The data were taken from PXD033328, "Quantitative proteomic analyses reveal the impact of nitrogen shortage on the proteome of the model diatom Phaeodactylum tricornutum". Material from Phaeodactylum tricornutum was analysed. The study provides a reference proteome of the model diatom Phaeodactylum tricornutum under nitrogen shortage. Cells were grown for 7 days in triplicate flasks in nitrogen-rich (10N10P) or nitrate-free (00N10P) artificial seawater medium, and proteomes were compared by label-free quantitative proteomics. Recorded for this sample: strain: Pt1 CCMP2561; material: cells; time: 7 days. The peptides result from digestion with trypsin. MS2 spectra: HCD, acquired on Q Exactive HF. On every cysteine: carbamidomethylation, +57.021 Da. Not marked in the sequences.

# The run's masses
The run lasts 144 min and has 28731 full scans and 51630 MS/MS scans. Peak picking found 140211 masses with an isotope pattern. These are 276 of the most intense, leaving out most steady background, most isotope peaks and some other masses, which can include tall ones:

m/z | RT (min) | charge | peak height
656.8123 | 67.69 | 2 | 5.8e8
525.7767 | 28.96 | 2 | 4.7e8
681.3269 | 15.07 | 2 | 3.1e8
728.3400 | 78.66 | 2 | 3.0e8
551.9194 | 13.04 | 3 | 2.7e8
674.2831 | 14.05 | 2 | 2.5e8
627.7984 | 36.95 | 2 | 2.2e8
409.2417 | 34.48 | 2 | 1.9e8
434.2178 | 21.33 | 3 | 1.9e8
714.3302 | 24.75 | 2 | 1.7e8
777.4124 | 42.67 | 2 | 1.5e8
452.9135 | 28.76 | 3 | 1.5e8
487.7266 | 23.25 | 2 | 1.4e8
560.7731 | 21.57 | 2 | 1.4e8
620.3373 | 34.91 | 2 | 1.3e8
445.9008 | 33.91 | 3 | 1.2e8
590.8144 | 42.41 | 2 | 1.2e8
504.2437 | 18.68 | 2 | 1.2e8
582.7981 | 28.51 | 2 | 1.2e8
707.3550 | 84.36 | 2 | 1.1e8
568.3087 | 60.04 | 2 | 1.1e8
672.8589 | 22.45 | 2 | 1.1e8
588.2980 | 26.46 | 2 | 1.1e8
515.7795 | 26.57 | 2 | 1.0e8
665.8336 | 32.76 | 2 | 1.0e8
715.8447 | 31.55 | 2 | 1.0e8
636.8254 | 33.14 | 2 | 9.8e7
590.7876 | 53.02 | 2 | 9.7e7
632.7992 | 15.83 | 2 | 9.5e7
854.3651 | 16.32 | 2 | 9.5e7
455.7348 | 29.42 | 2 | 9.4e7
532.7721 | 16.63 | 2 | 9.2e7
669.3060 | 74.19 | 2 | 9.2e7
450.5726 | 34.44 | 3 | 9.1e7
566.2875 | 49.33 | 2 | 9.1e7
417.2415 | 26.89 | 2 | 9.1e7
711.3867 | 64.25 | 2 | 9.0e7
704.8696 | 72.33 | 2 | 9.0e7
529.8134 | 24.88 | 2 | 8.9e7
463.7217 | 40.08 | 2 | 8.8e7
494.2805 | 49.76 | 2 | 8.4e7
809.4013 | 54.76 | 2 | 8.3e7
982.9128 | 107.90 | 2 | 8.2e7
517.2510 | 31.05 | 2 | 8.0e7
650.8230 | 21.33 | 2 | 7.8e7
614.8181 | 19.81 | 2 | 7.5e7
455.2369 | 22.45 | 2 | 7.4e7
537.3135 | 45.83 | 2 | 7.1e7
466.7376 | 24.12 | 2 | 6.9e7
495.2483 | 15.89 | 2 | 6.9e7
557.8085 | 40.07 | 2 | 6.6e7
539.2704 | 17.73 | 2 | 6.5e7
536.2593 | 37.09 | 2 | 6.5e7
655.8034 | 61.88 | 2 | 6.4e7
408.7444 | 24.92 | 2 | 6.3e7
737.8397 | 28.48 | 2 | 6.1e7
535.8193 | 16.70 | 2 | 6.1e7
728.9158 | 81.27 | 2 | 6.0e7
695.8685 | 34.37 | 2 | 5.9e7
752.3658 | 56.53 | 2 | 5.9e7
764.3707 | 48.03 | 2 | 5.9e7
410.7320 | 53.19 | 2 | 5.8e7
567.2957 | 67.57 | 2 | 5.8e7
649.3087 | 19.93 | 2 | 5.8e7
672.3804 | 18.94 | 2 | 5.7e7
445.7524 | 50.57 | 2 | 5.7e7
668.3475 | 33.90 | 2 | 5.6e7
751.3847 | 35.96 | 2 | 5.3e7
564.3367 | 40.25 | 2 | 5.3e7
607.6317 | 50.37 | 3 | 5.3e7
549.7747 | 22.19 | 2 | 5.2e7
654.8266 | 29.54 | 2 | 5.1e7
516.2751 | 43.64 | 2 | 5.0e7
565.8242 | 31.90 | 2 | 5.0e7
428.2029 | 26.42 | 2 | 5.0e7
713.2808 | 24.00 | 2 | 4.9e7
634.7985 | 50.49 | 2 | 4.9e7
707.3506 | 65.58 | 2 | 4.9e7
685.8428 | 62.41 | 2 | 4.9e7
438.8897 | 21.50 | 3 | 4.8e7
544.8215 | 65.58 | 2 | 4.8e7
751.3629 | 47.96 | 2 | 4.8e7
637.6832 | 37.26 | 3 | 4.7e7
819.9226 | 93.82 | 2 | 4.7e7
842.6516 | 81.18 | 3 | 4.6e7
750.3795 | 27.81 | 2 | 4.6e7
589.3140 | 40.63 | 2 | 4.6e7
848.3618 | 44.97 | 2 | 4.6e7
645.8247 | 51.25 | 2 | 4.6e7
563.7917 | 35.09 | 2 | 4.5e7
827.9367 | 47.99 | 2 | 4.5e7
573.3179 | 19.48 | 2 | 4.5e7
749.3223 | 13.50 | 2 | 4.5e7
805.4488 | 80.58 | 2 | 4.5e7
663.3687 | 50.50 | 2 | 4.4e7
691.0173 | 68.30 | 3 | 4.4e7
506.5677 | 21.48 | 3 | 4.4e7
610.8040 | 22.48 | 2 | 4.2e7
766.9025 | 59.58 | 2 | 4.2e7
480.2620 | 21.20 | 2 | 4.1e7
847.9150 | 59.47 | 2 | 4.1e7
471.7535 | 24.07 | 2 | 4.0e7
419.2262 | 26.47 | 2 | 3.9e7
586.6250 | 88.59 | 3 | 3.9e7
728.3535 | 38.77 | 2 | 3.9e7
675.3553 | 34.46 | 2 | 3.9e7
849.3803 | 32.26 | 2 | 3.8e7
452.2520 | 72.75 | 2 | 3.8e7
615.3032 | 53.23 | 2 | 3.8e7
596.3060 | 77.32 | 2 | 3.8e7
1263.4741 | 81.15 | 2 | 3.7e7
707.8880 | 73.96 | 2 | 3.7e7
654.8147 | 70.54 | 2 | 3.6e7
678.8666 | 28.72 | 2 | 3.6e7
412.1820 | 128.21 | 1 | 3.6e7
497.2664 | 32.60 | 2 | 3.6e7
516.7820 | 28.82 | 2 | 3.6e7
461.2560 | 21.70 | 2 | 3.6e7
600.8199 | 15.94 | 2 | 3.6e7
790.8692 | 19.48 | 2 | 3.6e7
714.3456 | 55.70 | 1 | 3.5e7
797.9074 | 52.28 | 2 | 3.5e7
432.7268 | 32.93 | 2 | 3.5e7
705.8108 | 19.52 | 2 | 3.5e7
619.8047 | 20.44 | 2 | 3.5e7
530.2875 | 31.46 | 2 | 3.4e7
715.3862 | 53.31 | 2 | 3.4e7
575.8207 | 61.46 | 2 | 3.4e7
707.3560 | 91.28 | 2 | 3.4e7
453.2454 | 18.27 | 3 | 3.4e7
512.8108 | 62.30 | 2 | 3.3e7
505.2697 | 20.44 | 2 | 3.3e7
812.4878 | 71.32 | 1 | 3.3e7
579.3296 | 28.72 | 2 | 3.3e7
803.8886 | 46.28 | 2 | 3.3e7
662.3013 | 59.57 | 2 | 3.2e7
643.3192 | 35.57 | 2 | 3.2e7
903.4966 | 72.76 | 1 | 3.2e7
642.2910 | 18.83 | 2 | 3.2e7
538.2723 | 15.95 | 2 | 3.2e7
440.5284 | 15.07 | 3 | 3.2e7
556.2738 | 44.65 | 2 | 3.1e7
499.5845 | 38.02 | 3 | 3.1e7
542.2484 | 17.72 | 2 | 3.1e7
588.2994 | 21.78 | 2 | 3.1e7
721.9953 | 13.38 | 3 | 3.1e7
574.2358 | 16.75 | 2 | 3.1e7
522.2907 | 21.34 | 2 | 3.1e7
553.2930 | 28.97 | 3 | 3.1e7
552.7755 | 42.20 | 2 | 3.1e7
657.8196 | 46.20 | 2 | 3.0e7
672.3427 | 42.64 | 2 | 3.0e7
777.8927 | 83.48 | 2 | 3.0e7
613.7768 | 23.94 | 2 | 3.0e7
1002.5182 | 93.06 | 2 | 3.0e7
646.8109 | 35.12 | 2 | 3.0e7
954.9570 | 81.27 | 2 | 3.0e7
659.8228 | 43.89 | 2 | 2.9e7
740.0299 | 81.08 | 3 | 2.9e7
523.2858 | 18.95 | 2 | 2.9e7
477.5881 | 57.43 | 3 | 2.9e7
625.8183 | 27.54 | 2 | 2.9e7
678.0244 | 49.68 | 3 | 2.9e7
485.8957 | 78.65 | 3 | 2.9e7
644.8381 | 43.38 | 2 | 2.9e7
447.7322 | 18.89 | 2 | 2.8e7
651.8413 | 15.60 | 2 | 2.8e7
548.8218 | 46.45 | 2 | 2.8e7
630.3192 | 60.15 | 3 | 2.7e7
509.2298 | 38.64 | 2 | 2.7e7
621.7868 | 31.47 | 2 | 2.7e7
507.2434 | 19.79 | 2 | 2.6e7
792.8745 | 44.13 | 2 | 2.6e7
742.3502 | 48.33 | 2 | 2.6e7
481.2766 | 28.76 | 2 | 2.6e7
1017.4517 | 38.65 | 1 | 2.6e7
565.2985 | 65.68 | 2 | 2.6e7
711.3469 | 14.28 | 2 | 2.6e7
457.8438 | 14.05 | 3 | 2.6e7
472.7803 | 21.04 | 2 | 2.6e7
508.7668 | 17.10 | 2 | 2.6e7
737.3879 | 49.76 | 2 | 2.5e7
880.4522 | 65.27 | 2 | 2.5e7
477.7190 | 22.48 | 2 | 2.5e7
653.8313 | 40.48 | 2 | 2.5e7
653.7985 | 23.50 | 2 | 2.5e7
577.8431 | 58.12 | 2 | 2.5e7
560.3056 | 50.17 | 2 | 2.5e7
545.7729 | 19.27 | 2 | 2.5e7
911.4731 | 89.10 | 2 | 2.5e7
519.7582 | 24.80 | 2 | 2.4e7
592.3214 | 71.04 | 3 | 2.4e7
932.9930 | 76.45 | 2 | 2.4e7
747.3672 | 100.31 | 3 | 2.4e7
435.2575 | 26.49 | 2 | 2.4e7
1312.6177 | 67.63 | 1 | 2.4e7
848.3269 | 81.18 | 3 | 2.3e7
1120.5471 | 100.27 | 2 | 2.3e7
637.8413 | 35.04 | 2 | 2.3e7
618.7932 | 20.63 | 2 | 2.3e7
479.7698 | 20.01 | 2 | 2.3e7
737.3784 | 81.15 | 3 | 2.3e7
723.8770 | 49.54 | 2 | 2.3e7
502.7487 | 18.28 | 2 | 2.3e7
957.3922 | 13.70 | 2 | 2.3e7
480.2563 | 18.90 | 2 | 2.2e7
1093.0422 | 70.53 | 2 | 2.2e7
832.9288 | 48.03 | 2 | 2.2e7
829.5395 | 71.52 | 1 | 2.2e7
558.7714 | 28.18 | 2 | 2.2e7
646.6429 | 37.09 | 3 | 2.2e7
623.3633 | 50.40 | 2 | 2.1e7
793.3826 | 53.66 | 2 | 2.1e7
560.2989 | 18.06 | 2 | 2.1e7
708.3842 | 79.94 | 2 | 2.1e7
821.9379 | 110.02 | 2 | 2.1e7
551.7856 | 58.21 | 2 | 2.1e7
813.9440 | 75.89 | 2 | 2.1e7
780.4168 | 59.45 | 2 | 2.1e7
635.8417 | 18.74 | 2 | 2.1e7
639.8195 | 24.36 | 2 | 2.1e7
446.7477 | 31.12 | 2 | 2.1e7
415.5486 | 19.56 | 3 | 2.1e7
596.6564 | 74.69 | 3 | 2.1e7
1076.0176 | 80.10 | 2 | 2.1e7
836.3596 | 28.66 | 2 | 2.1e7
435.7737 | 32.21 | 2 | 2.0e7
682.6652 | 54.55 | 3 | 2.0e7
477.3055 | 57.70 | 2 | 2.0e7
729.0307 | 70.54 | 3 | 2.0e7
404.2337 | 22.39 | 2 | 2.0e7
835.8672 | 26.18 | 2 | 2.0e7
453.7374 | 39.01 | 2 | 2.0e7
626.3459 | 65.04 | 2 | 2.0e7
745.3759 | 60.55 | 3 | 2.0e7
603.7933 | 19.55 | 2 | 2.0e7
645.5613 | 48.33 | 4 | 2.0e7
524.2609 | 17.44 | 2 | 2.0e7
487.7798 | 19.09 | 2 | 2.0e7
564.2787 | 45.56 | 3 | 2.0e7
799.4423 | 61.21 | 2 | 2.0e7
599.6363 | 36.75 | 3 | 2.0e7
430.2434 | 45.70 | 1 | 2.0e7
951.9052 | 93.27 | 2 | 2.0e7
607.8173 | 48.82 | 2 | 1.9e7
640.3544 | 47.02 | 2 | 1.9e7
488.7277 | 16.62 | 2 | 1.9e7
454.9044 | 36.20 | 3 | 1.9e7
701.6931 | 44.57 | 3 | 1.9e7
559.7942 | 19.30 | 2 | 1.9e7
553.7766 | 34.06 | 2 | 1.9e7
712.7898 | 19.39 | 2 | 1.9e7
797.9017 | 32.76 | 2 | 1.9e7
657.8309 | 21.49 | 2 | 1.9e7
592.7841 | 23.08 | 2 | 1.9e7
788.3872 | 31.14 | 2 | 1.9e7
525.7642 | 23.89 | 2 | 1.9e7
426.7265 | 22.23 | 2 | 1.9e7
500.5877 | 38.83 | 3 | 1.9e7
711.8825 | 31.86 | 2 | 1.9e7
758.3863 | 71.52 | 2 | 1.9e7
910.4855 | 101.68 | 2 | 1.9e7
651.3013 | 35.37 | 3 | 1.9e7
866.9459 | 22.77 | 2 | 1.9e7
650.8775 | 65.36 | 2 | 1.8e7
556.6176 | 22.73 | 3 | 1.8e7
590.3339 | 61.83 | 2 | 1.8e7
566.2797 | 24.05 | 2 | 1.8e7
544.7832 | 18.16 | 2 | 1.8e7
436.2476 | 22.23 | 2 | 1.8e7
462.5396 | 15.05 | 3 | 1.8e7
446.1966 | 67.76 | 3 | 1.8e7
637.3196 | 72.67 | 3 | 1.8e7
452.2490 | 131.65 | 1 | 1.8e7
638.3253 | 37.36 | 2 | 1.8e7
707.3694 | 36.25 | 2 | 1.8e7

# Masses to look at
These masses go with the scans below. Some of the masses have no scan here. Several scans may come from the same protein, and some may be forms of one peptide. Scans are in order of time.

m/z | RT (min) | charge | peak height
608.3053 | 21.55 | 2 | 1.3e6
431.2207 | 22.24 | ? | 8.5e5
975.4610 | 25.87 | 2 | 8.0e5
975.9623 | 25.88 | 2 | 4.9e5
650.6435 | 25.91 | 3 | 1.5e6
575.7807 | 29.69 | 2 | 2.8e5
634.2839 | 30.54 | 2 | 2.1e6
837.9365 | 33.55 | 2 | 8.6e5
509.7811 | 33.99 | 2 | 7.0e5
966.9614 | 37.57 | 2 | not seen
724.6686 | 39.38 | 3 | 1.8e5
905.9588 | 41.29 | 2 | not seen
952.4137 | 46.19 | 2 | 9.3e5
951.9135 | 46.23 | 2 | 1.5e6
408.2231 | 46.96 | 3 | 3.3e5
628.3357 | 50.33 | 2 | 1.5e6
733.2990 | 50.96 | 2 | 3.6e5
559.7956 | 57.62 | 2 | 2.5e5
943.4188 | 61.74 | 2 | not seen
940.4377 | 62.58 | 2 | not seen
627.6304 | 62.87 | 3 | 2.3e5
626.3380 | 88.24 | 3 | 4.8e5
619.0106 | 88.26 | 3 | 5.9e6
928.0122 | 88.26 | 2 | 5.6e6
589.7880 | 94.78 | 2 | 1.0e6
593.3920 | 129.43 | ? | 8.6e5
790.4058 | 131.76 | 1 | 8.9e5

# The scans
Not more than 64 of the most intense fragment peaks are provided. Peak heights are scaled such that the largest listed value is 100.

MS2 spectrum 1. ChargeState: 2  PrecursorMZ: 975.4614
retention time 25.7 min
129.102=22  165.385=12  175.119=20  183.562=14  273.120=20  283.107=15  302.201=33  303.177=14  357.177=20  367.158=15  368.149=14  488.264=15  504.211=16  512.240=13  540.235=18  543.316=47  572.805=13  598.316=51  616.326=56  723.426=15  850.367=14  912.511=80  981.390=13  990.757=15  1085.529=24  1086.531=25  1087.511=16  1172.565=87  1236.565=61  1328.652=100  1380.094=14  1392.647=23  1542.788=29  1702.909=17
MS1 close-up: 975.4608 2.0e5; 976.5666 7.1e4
Assigned peaks: 175.119 y1 +R; 303.177 y2 +Q; 488.264 y4 +NA; 616.326 y5 +Q; 850.367 y7 +M[Oxidation]S; 1236.565 y11; 1392.647 y13 +GV; 273.120 b3 +ASN; 1085.529 y10-CH4SO; 1172.565 y11-CH4SO; 1328.652 y13-CH4SO; 540.235 b7-NH3; 1086.531 y10-CH4SO isotope
Plausible peptides:
1. ASNAGGVGVSGLEM[Oxidation]SQNAQR selected as M+1 (90%)

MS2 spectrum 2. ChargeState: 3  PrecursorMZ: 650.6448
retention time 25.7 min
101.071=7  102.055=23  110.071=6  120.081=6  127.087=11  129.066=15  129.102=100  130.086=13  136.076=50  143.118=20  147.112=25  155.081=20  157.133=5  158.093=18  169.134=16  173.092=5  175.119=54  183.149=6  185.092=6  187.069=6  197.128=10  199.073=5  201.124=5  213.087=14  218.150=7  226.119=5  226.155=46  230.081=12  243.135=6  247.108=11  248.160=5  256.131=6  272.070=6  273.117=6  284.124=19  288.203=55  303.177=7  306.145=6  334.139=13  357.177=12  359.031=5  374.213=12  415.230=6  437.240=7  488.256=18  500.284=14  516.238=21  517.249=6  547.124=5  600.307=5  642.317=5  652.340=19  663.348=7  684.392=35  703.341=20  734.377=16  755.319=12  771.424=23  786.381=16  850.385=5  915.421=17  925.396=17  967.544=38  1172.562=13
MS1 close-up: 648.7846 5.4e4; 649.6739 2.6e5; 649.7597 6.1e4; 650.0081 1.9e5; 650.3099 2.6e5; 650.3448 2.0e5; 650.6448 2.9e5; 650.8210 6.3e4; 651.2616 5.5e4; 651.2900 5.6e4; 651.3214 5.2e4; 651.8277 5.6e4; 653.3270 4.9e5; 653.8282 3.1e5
Assigned peaks: 175.119 y1 +R; 303.177 y2 +Q; 374.213 y3 +A; 488.256 y4 +N; 703.341 y6 +SQ; 850.385 y7 +M[Oxidation]; 273.117 b3 +ASN; 158.093 y1-NH3; 786.381 y7-CH4SO; 915.421 y8-CH4SO; 1172.562 y11-CH4SO; 101.071 imm Q; 102.055 imm E
Plausible peptides:
1. ASNAGGVGVSGLEM[Oxidation]SQNAQR selected as M+1 (90%)

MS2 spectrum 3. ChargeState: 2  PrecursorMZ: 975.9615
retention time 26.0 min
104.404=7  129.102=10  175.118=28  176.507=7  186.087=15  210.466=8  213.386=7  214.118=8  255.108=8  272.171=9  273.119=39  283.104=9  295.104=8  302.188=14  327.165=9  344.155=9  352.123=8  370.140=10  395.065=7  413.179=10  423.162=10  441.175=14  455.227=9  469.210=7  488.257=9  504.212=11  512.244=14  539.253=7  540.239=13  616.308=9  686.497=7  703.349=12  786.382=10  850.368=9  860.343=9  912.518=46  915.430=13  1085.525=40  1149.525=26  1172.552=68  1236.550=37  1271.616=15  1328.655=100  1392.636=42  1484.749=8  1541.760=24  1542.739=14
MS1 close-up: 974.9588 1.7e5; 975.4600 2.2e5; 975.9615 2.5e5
Assigned peaks: 175.118 y1 +R; 488.257 y4 +NAQ; 616.308 y5 +Q; 703.349 y6 +S; 850.368 y7 +M[Oxidation]; 1149.525 y10 +GLE; 1236.550 y11 +S; 1392.636 y13 +GV; 273.119 b3 +ASN; 344.155 b4 +A; 786.382 y7-CH4SO; 1085.525 y10-CH4SO; 1172.552 y11-CH4SO; 1328.655 y13-CH4SO; 1541.760 y16-CH4SO; 255.108 b3-H2O; 441.175 b6-NH3; 539.253 b7-H2O; 540.239 b7-NH3; 186.087 internal AGG; 214.118 internal GGV
Plausible peptides:
1. ASNAGGVGVSGLEM[Oxidation]SQNAQR selected as M+2 (99%)

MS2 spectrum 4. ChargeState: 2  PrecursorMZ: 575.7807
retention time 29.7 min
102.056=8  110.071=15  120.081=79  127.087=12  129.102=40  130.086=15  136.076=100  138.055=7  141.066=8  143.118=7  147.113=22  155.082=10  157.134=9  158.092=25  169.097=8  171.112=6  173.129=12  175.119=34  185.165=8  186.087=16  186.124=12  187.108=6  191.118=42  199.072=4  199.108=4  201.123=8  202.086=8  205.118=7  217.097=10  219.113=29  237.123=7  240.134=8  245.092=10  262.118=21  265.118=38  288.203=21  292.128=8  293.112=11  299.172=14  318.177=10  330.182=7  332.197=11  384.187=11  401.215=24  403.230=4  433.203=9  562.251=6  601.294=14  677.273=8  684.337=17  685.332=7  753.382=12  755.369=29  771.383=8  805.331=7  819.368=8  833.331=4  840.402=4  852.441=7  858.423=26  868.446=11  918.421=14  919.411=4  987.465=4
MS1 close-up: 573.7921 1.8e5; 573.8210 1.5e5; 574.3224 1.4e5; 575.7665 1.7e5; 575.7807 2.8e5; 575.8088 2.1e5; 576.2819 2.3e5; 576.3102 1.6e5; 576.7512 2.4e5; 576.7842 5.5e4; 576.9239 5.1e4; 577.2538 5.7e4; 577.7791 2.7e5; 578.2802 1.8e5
Assigned peaks: 175.119 y1 +R; 401.215 y3 +PE; 601.294 y5 +AE; 819.368 y7 +AM[Oxidation]; 219.113 b2 +AF; 332.197 b3 +L; 403.230 b4 +A; 158.092 y1-NH3; 384.187 y3-NH3; 755.369 y7-CH4SO; 191.118 a2; 102.056 imm E; 120.081 imm F
Plausible peptides:
1. AFLAM[Oxidation]AEPER (99%)

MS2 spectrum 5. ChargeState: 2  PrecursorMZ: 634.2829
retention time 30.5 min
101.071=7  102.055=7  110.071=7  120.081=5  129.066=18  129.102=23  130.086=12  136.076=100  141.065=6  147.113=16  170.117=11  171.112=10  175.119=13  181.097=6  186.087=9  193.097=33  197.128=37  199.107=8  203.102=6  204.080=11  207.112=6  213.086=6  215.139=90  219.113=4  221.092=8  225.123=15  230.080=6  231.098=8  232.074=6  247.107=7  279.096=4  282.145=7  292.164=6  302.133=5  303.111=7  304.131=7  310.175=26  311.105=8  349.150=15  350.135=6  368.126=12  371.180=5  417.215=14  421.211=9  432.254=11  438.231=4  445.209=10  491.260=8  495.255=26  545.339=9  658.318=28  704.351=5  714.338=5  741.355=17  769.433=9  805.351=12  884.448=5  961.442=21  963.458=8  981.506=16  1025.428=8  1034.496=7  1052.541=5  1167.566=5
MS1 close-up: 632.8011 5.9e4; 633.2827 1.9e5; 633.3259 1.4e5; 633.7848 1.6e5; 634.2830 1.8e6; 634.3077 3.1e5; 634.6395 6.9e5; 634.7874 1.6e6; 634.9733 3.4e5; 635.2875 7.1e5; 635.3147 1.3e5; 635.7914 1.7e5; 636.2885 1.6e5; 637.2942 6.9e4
Assigned peaks: 147.113 y1 +K; 310.175 y2 +Y; 438.231 y3 +Q; 495.255 y4 +G; 658.318 y5 +Y; 805.351 y6 +M[Oxidation]; 1025.428 y8 +GY; 129.102 y1-H2O; 130.086 y1-NH3; 292.164 y2-H2O; 421.211 y3-NH3; 741.355 y6-CH4SO; 961.442 y8-CH4SO; 225.123 b2-H2O; 282.145 b3-H2O; 445.209 b4-H2O; 102.055 a1; 215.139 a2; 171.112 internal IG; 186.087 internal GQ; 193.097 internal GY-CO; 221.092 internal GY; 311.105 internal YM[Oxidation]; 349.150 internal YGQ; 368.126 internal GYM[Oxidation]; 101.071 imm Q; 136.076 imm Y
Plausible peptides:
1. EIGYM[Oxidation]YGQYK (90%)
Probable second peptide in the scan: TPTEAAYDAPDSHISVAR, 3+, precursor 634.31. Ions: 175.119 y1; 199.107 b2; 432.254 y4; 545.339 y5; 769.433 y7; 981.506 y9; 1052.541 y10; 1167.566 y11

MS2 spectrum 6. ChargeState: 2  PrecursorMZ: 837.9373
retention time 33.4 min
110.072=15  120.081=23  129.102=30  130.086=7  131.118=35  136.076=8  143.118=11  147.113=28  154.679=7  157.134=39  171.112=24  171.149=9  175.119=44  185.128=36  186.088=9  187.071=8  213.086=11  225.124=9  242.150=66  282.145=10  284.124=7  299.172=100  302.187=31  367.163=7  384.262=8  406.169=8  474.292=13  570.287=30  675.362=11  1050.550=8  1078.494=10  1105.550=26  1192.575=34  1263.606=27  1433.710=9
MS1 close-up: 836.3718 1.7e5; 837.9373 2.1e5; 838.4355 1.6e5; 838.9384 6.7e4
Assigned peaks: 147.113 y1 +K; 474.292 y4 +DLV; 675.362 y6 +SN; 1105.550 y11; 1192.575 y12 +S; 1263.606 y13 +A; 1433.710 y15 +GL; 242.150 b2 +LQ; 299.172 b3 +G; 129.102 y1-H2O; 130.086 y1-NH3; 225.124 b2-NH3; 282.145 b3-NH3; 143.118 internal GL-CO; 157.134 internal LA-CO; 171.112 internal GL; 185.128 internal LA; 186.088 internal QG
Plausible peptides:
1. LQGLASGGSTQSNDLVK (99%)

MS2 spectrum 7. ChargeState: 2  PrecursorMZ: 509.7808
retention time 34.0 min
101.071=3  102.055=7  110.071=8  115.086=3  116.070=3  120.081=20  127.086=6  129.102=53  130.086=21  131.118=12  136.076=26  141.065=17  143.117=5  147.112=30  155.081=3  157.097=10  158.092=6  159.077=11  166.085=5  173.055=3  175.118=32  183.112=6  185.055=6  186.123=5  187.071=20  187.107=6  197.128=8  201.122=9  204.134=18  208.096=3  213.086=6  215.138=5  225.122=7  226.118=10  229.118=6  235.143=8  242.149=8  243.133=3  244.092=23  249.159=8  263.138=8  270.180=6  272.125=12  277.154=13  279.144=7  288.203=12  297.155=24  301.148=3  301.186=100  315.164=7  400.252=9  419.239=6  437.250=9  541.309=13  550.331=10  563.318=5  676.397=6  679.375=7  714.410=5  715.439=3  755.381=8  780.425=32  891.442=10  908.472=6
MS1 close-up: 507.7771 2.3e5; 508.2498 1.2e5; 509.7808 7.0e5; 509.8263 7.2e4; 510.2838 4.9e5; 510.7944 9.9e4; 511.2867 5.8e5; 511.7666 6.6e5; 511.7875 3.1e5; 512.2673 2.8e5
Assigned peaks: 147.112 y1 +K; 204.134 y2 +G; 301.186 y3 +P; 400.252 y4 +V; 563.318 y5 +Y; 676.397 y6 +I; 187.071 b2 +AD; 244.092 b3 +G; 129.102 y1-H2O; 130.086 y1-NH3; 186.123 y2-H2O; 187.107 y2-NH3; 159.077 a2; 270.180 internal GVI; 272.125 internal DGV; 136.076 imm Y
Plausible peptides:
1. ADGVIYVPGK (99%)

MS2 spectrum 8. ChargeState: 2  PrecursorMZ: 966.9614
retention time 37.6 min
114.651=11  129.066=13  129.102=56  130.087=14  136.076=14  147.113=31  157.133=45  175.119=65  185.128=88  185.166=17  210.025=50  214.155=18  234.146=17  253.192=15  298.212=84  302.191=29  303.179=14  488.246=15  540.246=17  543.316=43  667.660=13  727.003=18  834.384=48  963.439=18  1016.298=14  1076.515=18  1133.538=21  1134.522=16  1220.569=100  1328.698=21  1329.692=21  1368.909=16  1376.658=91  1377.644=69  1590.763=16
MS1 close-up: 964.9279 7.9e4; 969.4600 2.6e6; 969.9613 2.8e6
Assigned peaks: 175.119 y1 +R; 303.179 y2 +Q; 834.384 y7; 963.439 y8 +E; 1076.515 y9 +L; 1133.538 y10 +G; 1220.569 y11 +S; 1376.658 y13 +GV; 540.246 b7-NH3
Plausible peptides:
1. ASNAGGVGVSGLEMSQNAQR (90%)

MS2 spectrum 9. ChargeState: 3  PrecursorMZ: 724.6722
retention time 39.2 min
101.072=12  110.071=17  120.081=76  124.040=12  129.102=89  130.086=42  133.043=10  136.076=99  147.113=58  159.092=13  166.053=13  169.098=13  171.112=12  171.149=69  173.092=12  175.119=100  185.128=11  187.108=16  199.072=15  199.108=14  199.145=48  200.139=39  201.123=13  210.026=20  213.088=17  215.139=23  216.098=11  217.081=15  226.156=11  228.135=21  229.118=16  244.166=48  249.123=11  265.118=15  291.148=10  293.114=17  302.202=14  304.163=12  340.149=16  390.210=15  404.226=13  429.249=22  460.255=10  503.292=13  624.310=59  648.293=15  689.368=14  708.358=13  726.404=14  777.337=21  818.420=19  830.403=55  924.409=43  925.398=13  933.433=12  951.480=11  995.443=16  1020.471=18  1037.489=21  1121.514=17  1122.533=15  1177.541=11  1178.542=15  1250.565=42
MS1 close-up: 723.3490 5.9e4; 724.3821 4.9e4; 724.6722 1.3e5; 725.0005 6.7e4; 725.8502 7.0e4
Assigned peaks: 175.119 y1 +R; 404.226 y3 +TQ; 648.293 y5 +ED; 777.337 y6 +E; 924.409 y7 +F; 995.443 y8 +A; 624.310 b11++; 101.072 imm Q; 120.081 imm F
Plausible peptides:
1. IRDTM[Oxidation]NTLNTAFEEDTQR selected as M+1 (85%)

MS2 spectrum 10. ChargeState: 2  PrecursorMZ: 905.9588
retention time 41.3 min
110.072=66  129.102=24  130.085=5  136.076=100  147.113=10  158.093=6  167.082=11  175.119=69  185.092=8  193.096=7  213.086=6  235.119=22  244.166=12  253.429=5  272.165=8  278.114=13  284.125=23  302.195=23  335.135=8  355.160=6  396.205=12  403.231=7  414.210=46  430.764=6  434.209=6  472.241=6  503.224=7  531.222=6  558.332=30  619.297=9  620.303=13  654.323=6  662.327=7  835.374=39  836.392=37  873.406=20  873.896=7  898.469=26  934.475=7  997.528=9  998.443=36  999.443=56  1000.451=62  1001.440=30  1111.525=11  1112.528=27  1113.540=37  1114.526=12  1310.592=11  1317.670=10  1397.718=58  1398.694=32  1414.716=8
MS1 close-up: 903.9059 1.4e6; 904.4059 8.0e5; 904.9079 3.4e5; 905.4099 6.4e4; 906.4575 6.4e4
Assigned peaks: 175.119 y1 +R; 558.332 y6; 898.469 y10; 997.528 y11 +V; 1397.718 y15; 414.210 b3 +YLH; 158.093 y1-NH3; 396.205 b3-H2O; 110.072 imm H; 136.076 imm Y
Plausible peptides:
1. YLHPSTDVPAGDIGVGGR (90%)

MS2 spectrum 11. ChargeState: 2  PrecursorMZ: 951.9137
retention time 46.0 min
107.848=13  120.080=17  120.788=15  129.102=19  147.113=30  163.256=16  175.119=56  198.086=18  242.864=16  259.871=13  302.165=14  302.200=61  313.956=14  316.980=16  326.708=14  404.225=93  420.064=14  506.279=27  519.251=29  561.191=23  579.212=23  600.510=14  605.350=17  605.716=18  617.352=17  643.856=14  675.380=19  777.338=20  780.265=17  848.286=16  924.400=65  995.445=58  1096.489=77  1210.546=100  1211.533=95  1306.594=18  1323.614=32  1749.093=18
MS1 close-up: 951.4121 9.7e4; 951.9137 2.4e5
Assigned peaks: 175.119 y1 +R; 404.225 y3 +TQ; 519.251 y4 +D; 777.338 y6 +EE; 924.400 y7 +F; 995.445 y8 +A; 1096.489 y9 +T; 1210.546 y10 +N; 1323.614 y11 +L; 579.212 b5; 1306.594 y11-NH3; 561.191 b5-H2O; 120.080 imm F
Plausible peptides:
1. DTM[Oxidation]NTLNTAFEEDTQR selected as M+1 (99%)

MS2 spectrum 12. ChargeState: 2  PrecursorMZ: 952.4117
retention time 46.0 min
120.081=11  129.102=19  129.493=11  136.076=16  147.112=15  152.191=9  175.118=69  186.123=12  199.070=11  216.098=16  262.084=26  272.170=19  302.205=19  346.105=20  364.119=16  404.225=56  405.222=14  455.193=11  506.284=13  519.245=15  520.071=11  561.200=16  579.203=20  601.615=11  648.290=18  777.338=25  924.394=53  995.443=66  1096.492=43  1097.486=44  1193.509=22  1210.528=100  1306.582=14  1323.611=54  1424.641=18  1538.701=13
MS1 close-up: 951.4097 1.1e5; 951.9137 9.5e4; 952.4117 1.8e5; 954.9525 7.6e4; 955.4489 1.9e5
Assigned peaks: 175.118 y1 +R; 404.225 y3 +TQ; 519.245 y4 +D; 648.290 y5 +E; 777.338 y6 +E; 924.394 y7 +F; 995.443 y8 +A; 1096.492 y9 +T; 1210.528 y10 +N; 1323.611 y11 +L; 1424.641 y12 +T; 1538.701 y13 +N; 364.119 b3 +DTM[Oxidation]; 579.203 b5 +NT; 1193.509 y10-NH3; 1306.582 y11-NH3; 199.070 b2-H2O; 346.105 b3-H2O; 561.200 b5-H2O; 216.098 internal NT; 262.084 internal M[Oxidation]N; 120.081 imm F; 1097.486 y9 isotope
Plausible peptides:
1. DTM[Oxidation]NTLNTAFEEDTQR selected as M+2 (99%)

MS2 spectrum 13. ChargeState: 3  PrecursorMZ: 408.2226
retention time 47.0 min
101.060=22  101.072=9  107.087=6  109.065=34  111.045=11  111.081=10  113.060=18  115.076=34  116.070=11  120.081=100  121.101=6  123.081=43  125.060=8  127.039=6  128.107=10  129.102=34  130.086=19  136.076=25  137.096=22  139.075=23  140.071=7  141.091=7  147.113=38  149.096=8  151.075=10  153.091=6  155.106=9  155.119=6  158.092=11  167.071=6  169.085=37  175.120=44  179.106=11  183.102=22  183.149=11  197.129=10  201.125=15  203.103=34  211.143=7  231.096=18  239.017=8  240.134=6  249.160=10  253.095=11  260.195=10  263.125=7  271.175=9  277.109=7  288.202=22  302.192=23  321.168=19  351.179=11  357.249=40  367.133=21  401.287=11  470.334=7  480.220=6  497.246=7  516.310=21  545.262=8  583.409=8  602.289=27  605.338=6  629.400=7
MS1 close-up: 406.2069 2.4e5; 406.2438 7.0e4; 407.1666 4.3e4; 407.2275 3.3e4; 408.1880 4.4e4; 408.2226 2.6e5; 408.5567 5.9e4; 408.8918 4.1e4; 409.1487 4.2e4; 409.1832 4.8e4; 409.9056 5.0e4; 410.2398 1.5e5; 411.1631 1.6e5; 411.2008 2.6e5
Assigned peaks: 175.120 y1 +R; 288.202 y2 +L; 401.287 y3 +I; 516.310 y4 +D; 253.095 b2 +DH; 367.133 b3 +N; 480.220 b4 +L; 158.092 y1-NH3; 271.175 y2-NH3; 101.072 imm Q
Plausible peptides:
1. DHNLQVDILR (90%)

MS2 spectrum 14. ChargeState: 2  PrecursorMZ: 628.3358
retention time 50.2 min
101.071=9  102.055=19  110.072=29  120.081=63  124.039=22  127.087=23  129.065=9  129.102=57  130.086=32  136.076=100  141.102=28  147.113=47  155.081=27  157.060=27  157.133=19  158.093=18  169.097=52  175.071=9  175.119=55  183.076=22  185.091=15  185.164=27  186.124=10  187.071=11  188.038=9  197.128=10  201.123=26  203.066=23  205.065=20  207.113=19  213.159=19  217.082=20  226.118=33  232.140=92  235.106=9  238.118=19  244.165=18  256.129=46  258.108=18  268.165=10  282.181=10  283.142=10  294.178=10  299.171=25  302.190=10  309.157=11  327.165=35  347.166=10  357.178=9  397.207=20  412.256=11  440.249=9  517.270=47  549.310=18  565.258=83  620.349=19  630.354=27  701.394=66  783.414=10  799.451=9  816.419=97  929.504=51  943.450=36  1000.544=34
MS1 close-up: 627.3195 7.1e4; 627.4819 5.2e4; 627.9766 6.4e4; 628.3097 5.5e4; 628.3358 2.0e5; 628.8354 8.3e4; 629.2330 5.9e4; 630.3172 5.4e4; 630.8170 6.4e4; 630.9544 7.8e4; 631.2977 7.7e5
Assigned peaks: 175.119 y1 +R; 232.140 y2 +G; 347.166 y3 +D; 517.270 y5 +GI; 630.354 y6 +I; 701.394 y7 +A; 816.419 y8 +D; 929.504 y9 +I; 1000.544 y10 +A; 256.129 b3 +TGP; 327.165 b4 +A; 440.249 b5 +I; 158.093 y1-NH3; 238.118 b3-H2O; 309.157 b4-H2O; 299.171 a4; 412.256 a5; 226.118 internal GPA; 282.181 internal PAI; 357.178 internal DAIG; 397.207 internal PAID
Plausible peptides:
1. TGPAIDAIGIDGR (99%)

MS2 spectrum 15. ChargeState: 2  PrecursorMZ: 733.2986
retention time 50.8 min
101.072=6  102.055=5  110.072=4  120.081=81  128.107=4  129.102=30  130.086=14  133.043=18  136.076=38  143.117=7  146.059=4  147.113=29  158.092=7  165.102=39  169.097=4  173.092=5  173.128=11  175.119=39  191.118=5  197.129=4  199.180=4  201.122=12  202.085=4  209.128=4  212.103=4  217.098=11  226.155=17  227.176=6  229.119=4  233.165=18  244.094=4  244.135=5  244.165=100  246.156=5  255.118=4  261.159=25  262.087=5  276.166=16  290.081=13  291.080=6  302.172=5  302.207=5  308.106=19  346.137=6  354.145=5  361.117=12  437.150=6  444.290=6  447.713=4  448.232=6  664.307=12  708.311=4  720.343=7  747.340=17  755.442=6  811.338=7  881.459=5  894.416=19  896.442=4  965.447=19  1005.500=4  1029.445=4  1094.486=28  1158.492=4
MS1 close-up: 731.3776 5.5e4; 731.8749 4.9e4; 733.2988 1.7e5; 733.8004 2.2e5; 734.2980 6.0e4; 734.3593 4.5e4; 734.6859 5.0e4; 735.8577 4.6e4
Assigned peaks: 175.119 y1 +R; 448.232 y3 +LC; 664.307 y5 +SE; 811.338 y6 +M[Oxidation]; 1029.445 y8 +AF; 1158.492 y9 +E; 308.106 b2 +FC; 437.150 b3 +E; 158.092 y1-NH3; 747.340 y6-CH4SO; 894.416 y7-CH4SO; 965.447 y8-CH4SO; 1094.486 y9-CH4SO; 361.117 internal CEA; 102.055 imm E; 120.081 imm F; 133.043 imm C(cam)
Plausible peptides:
1. FCEAFM[Oxidation]SELCR (99%)

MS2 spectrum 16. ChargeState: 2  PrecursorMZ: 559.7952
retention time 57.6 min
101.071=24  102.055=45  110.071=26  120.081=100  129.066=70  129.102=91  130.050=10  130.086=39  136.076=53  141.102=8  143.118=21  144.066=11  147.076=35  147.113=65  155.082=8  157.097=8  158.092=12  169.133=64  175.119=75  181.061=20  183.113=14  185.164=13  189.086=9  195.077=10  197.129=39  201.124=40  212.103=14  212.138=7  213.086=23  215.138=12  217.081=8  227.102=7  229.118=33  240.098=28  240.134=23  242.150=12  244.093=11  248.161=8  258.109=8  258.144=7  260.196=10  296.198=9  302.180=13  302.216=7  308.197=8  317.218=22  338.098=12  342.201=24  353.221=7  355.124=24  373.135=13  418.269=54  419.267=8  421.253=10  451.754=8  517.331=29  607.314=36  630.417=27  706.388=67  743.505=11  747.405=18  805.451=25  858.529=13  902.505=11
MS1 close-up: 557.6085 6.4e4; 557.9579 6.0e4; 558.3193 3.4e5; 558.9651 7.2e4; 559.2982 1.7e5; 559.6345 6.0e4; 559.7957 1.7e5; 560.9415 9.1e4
Assigned peaks: 175.119 y1 +R; 421.253 y3 +VF; 607.314 y5 +GE; 706.388 y6 +V; 805.451 y7 +V; 902.505 y8 +P; 451.754 y8++; 217.081 b2 +DT; 158.092 y1-NH3; 189.086 a2; 102.055 imm E; 120.081 imm F
Plausible peptides:
1. DTPVVGEVFR (90%)

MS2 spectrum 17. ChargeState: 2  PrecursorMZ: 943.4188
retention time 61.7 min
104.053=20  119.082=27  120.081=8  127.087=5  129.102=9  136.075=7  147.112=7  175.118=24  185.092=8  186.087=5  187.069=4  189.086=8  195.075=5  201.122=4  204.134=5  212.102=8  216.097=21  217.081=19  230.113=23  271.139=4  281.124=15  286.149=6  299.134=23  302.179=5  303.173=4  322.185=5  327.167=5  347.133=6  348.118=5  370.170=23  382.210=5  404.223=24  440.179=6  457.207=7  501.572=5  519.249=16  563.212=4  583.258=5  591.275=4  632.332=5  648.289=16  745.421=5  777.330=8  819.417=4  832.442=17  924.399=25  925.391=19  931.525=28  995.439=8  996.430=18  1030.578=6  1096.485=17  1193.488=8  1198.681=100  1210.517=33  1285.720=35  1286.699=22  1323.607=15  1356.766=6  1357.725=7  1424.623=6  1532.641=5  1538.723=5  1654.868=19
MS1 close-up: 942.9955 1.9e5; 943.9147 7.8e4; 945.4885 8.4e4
Assigned peaks: 175.118 y1 +R; 303.173 y2 +Q; 404.223 y3 +T; 519.249 y4 +D; 648.289 y5 +E; 777.330 y6 +E; 924.399 y7 +F; 995.439 y8 +A; 1096.485 y9 +T; 1210.517 y10 +N; 1323.607 y11 +L; 1538.723 y13 +NT; 217.081 b2 +DT; 348.118 b3 +M; 563.212 b5 +NT; 286.149 y2-NH3; 1193.488 y10-NH3; 189.086 a2; 347.133 internal TMN; 104.053 imm M; 120.081 imm F
Plausible peptides:
1. DTMNTLNTAFEEDTQR (99%)
Probable second peptide in the scan: TQPSNASPAVVSLSELQR, 2+, precursor 942.49. Ions: 230.113 b2; 632.332 y5; 832.442 y7; 1030.578 y9; 1654.868 y16

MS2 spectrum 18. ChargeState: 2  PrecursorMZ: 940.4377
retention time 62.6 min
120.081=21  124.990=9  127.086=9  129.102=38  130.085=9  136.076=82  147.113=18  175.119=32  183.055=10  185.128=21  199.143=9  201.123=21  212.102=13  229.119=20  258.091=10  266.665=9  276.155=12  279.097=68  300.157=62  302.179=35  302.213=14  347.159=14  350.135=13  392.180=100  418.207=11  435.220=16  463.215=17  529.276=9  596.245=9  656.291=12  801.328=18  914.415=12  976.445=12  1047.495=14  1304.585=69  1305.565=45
Assigned peaks: 147.113 y1 +K; 276.155 y2 +E; 976.445 y8; 1047.495 y9 +A; 1304.585 y11 +PC; 279.097 b2 +YD; 392.180 b3 +L; 463.215 b4 +A; 129.102 y1-H2O; 130.085 y1-NH3; 435.220 a4; 185.128 internal LA; 201.123 internal DL-CO; 229.119 internal DL; 258.091 internal PC; 300.157 internal DLA; 136.076 imm Y
Plausible peptides:
1. YDLALPCATQNEIDEK (99%)

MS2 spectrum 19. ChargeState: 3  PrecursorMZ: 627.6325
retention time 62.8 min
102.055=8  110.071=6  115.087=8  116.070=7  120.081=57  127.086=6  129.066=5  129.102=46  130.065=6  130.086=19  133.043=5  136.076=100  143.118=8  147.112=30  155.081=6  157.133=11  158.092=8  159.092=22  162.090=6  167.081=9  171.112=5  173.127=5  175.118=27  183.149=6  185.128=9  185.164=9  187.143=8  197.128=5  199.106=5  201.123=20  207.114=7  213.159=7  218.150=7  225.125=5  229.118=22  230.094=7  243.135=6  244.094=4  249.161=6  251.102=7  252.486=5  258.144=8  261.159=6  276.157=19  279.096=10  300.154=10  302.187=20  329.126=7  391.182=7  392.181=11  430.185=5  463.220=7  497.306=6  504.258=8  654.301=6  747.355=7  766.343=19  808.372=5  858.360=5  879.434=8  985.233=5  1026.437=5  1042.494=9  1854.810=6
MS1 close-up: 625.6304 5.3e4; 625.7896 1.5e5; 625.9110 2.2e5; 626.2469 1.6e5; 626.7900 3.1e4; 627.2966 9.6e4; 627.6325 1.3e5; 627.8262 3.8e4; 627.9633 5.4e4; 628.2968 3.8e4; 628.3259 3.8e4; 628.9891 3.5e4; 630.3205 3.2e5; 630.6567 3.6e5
Assigned peaks: 147.112 y1 +K; 276.157 y2 +E; 391.182 y3 +D; 504.258 y4 +I; 747.355 y6 +NE; 279.096 b2 +YD; 392.181 b3 +L; 463.220 b4 +A; 129.102 y1-H2O; 130.086 y1-NH3; 258.144 y2-H2O; 251.102 a2; 300.154 internal DLA; 329.126 internal PCA; 102.055 imm E; 133.043 imm C(cam); 136.076 imm Y
Plausible peptides:
1. YDLALPCATQNEIDEK selected as M+1 (99%)

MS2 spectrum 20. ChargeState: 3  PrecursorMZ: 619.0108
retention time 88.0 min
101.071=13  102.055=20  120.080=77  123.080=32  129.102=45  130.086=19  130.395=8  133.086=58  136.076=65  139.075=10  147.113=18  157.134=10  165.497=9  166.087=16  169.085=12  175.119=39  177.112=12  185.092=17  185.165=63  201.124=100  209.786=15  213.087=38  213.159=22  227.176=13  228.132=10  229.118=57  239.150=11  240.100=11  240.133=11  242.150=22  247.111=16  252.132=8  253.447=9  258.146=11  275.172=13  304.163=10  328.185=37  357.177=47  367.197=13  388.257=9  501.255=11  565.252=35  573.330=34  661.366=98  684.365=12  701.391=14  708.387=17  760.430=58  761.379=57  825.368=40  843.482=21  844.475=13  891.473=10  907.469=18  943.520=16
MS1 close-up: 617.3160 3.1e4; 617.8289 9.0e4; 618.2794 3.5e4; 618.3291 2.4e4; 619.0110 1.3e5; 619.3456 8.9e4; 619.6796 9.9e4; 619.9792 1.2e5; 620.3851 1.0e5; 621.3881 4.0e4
Assigned peaks: 147.113 y1 +K; 275.172 y2 +Q; 388.257 y3 +L; 573.330 y5 +AN; 701.391 y6 +Q; 943.520 y8 +LE; 213.159 b2 +VI; 129.102 y1-H2O; 130.086 y1-NH3; 258.146 y2-NH3; 684.365 y6-NH3; 185.165 a2; 101.071 imm Q; 102.055 imm E
Plausible peptides:
1. VILQDITELEQANLQK (90%)

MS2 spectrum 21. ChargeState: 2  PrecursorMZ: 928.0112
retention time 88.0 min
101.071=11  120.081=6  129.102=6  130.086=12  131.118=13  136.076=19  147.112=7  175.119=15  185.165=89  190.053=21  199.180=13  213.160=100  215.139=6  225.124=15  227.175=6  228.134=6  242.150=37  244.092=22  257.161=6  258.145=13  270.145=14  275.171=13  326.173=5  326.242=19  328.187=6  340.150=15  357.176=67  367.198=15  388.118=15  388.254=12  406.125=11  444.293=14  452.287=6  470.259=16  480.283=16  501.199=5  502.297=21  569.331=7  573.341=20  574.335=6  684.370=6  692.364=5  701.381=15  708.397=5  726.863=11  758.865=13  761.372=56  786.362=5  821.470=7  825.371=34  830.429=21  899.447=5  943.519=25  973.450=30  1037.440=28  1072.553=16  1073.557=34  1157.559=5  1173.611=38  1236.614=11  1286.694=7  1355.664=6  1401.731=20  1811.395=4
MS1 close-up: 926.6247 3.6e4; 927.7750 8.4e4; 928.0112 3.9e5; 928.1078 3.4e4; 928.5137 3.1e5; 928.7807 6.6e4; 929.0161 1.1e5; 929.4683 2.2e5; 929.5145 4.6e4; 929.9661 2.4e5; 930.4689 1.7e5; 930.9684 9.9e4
The same neutral mass as scan 20, in a different charge state and at about the same time. Recurring here: scan 20's b2, y1, y2, y3, y5 and y8.
Assigned peaks: 147.112 y1 +K; 275.171 y2 +Q; 388.254 y3 +L; 502.297 y4 +N; 573.341 y5 +A; 830.429 y7 +EQ; 943.519 y8 +L; 1072.553 y9 +E; 1173.611 y10 +T; 1286.694 y11 +I; 1401.731 y12 +D; 213.160 b2 +VI; 326.242 b3 +L; 569.331 b5 +QD; 129.102 y1-H2O; 130.086 y1-NH3; 257.161 y2-H2O; 258.145 y2-NH3; 684.370 y6-NH3; 692.364 y12-H2O++; 185.165 a2; 199.180 internal IL-CO; 215.139 internal IT; 227.175 internal IL; 228.134 internal NL; 242.150 internal LQ; 244.092 internal QD; 357.176 internal LQD; 470.259 internal ILQD; 101.071 imm Q
Plausible peptides:
1. VILQDITELEQANLQK (99%)

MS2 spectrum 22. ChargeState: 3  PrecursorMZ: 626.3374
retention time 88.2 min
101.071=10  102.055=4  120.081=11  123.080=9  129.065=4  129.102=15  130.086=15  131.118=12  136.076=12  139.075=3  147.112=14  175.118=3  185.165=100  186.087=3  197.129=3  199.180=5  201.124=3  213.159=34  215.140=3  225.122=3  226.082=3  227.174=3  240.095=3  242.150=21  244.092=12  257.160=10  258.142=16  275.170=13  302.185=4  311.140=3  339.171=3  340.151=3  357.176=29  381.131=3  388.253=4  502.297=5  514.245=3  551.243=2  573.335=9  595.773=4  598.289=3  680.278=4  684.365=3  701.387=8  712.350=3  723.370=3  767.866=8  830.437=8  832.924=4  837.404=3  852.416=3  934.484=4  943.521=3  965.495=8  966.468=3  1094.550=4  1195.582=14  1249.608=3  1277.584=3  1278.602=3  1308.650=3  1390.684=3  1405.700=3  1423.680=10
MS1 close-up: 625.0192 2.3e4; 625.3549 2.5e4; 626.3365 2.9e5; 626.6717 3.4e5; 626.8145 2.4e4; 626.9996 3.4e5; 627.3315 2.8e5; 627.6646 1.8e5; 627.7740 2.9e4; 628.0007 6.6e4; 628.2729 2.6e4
Against scan 20, this peptide measures about 21.98 Da heavier. Recurring here: that scan's b2, y1, y2, y3, y5, y6 and y8.
Assigned peaks: 147.112 y1 +K; 275.170 y2 +Q; 388.253 y3 +L; 502.297 y4 +N; 573.335 y5 +A; 701.387 y6 +Q; 830.437 y7 +E; 943.521 y8 +L; 1094.550 y9 +E[Cation:Na]; 1195.582 y10 +T; 598.289 y10++; 1423.680 y12 +DI; 712.350 y12++; 832.924 y14++ +LQ; 213.159 b2 +VI; 934.484 b8; 129.102 y1-H2O; 130.086 y1-NH3; 257.160 y2-H2O; 258.142 y2-NH3; 684.365 y6-NH3; 1405.700 y12-H2O; 767.866 y13-NH3++; 185.165 a2; 186.087 internal AN; 197.129 internal IT-H2O; 199.180 internal IL-CO; 215.140 internal IT; 227.174 internal IL; 242.150 internal LQ; 244.092 internal QD; 357.176 internal LQD; 101.071 imm Q; 102.055 imm E
Plausible peptides:
1. VILQDITELEQANLQK with a sodium ion in place of a proton (+21.982 Da); the site is not settled (90%)

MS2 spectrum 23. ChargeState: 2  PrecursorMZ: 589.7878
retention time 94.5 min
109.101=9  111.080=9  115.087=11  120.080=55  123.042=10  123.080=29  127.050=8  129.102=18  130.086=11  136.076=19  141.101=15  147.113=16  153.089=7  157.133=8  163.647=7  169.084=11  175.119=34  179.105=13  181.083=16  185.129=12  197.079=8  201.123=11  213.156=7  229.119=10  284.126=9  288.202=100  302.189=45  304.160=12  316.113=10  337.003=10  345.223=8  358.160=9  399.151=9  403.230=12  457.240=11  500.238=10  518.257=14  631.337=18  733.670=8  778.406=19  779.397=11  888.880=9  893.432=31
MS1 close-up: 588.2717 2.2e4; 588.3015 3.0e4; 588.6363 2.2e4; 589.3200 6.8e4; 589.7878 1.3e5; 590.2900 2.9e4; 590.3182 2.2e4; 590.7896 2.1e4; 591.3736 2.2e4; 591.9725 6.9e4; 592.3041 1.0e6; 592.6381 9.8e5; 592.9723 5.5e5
Assigned peaks: 175.119 y1 +R; 288.202 y2 +L; 403.230 y3 +D; 518.257 y4 +D; 631.337 y5 +L; 778.406 y6 +F; 893.432 y7 +D; 500.238 y4-H2O; 201.123 internal DL-CO; 229.119 internal DL; 120.080 imm F
Plausible peptides:
1. GDLDFLDDLR (99%)

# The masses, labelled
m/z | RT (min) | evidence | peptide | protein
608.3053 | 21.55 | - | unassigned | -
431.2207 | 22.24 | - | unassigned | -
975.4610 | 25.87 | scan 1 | ASNAGGVGVSGLEM[Oxidation]SQNAQR selected as M+1 | Glutamate dehydrogenase (B7G3X3)
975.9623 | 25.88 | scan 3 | ASNAGGVGVSGLEM[Oxidation]SQNAQR selected as M+2 | Glutamate dehydrogenase (B7G3X3)
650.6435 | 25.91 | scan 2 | ASNAGGVGVSGLEM[Oxidation]SQNAQR selected as M+1 | Glutamate dehydrogenase (B7G3X3)
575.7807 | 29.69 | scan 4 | AFLAM[Oxidation]AEPER | Glutamate dehydrogenase (B7G3X3)
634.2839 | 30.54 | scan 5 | EIGYM[Oxidation]YGQYK | Glutamate dehydrogenase (B7G3X3)
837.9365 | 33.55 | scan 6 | LQGLASGGSTQSNDLVK | Aspartyl protease (A0A8J9TBA1)
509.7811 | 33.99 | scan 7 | ADGVIYVPGK | Glutamate dehydrogenase (B7G3X3)
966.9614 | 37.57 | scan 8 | ASNAGGVGVSGLEMSQNAQR | Glutamate dehydrogenase (B7G3X3)
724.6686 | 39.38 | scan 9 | IRDTM[Oxidation]NTLNTAFEEDTQR selected as M+1 | Uncharacterized protein (B7FU92)
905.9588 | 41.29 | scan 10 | YLHPSTDVPAGDIGVGGR | Glutamate dehydrogenase (B7G3X3)
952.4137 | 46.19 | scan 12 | DTM[Oxidation]NTLNTAFEEDTQR selected as M+2 | Uncharacterized protein (B7FU92)
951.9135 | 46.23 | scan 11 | DTM[Oxidation]NTLNTAFEEDTQR selected as M+1 | Uncharacterized protein (B7FU92)
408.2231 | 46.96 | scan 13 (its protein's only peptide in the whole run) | DHNLQVDILR | Haem-binding uptake Tiki superfamily ChaN domain-containing protein (A0A8J9X5Q2) (rests on one peptide)
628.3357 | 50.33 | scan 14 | TGPAIDAIGIDGR | Aspartyl protease (A0A8J9TBA1)
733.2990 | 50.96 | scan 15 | FCEAFM[Oxidation]SELCR | Glutamate dehydrogenase (B7G3X3)
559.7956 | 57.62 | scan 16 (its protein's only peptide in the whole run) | DTPVVGEVFR | Uncharacterized protein (A0A8J9TJ83) (rests on one peptide)
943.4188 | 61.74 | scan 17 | DTMNTLNTAFEEDTQR | Uncharacterized protein (B7FU92)
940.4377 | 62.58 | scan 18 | YDLALPCATQNEIDEK | Glutamate dehydrogenase (B7G3X3)
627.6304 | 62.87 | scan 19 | YDLALPCATQNEIDEK selected as M+1 | Glutamate dehydrogenase (B7G3X3)
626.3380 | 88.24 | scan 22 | VILQDITELEQANLQK with a sodium ion in place of a proton (+21.982 Da) (unlocalised) | Uncharacterized protein (B7FU92)
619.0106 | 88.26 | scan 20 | VILQDITELEQANLQK | Uncharacterized protein (B7FU92)
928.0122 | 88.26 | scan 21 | VILQDITELEQANLQK | Uncharacterized protein (B7FU92)
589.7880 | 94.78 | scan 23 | GDLDFLDDLR | Glutamate dehydrogenase (B7G3X3)
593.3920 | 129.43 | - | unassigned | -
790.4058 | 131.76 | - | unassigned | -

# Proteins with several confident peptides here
- Scans 1, 2, 3, 4, 5, 7, 8, 10, 15, 18, 19 and 23: 8 peptides of Glutamate dehydrogenase (PHATRDRAFT_13951, B7G3X3). These scans cover residues 5-14, 49-58, 145-183, 318-333 and 365-394 of its 450 residues.
- Scans 6 and 14: 2 peptides of Aspartyl protease (PTTT1_LOCUS18853, A0A8J9TBA1). These scans cover residues 141-157 and 297-309 of its 409 residues.
- Scans 9, 11, 12, 17, 20, 21 and 22: 3 peptides of Uncharacterized protein (PHATRDRAFT_33928, B7FU92). These scans cover residues 135-152 and 160-175 of its 207 residues.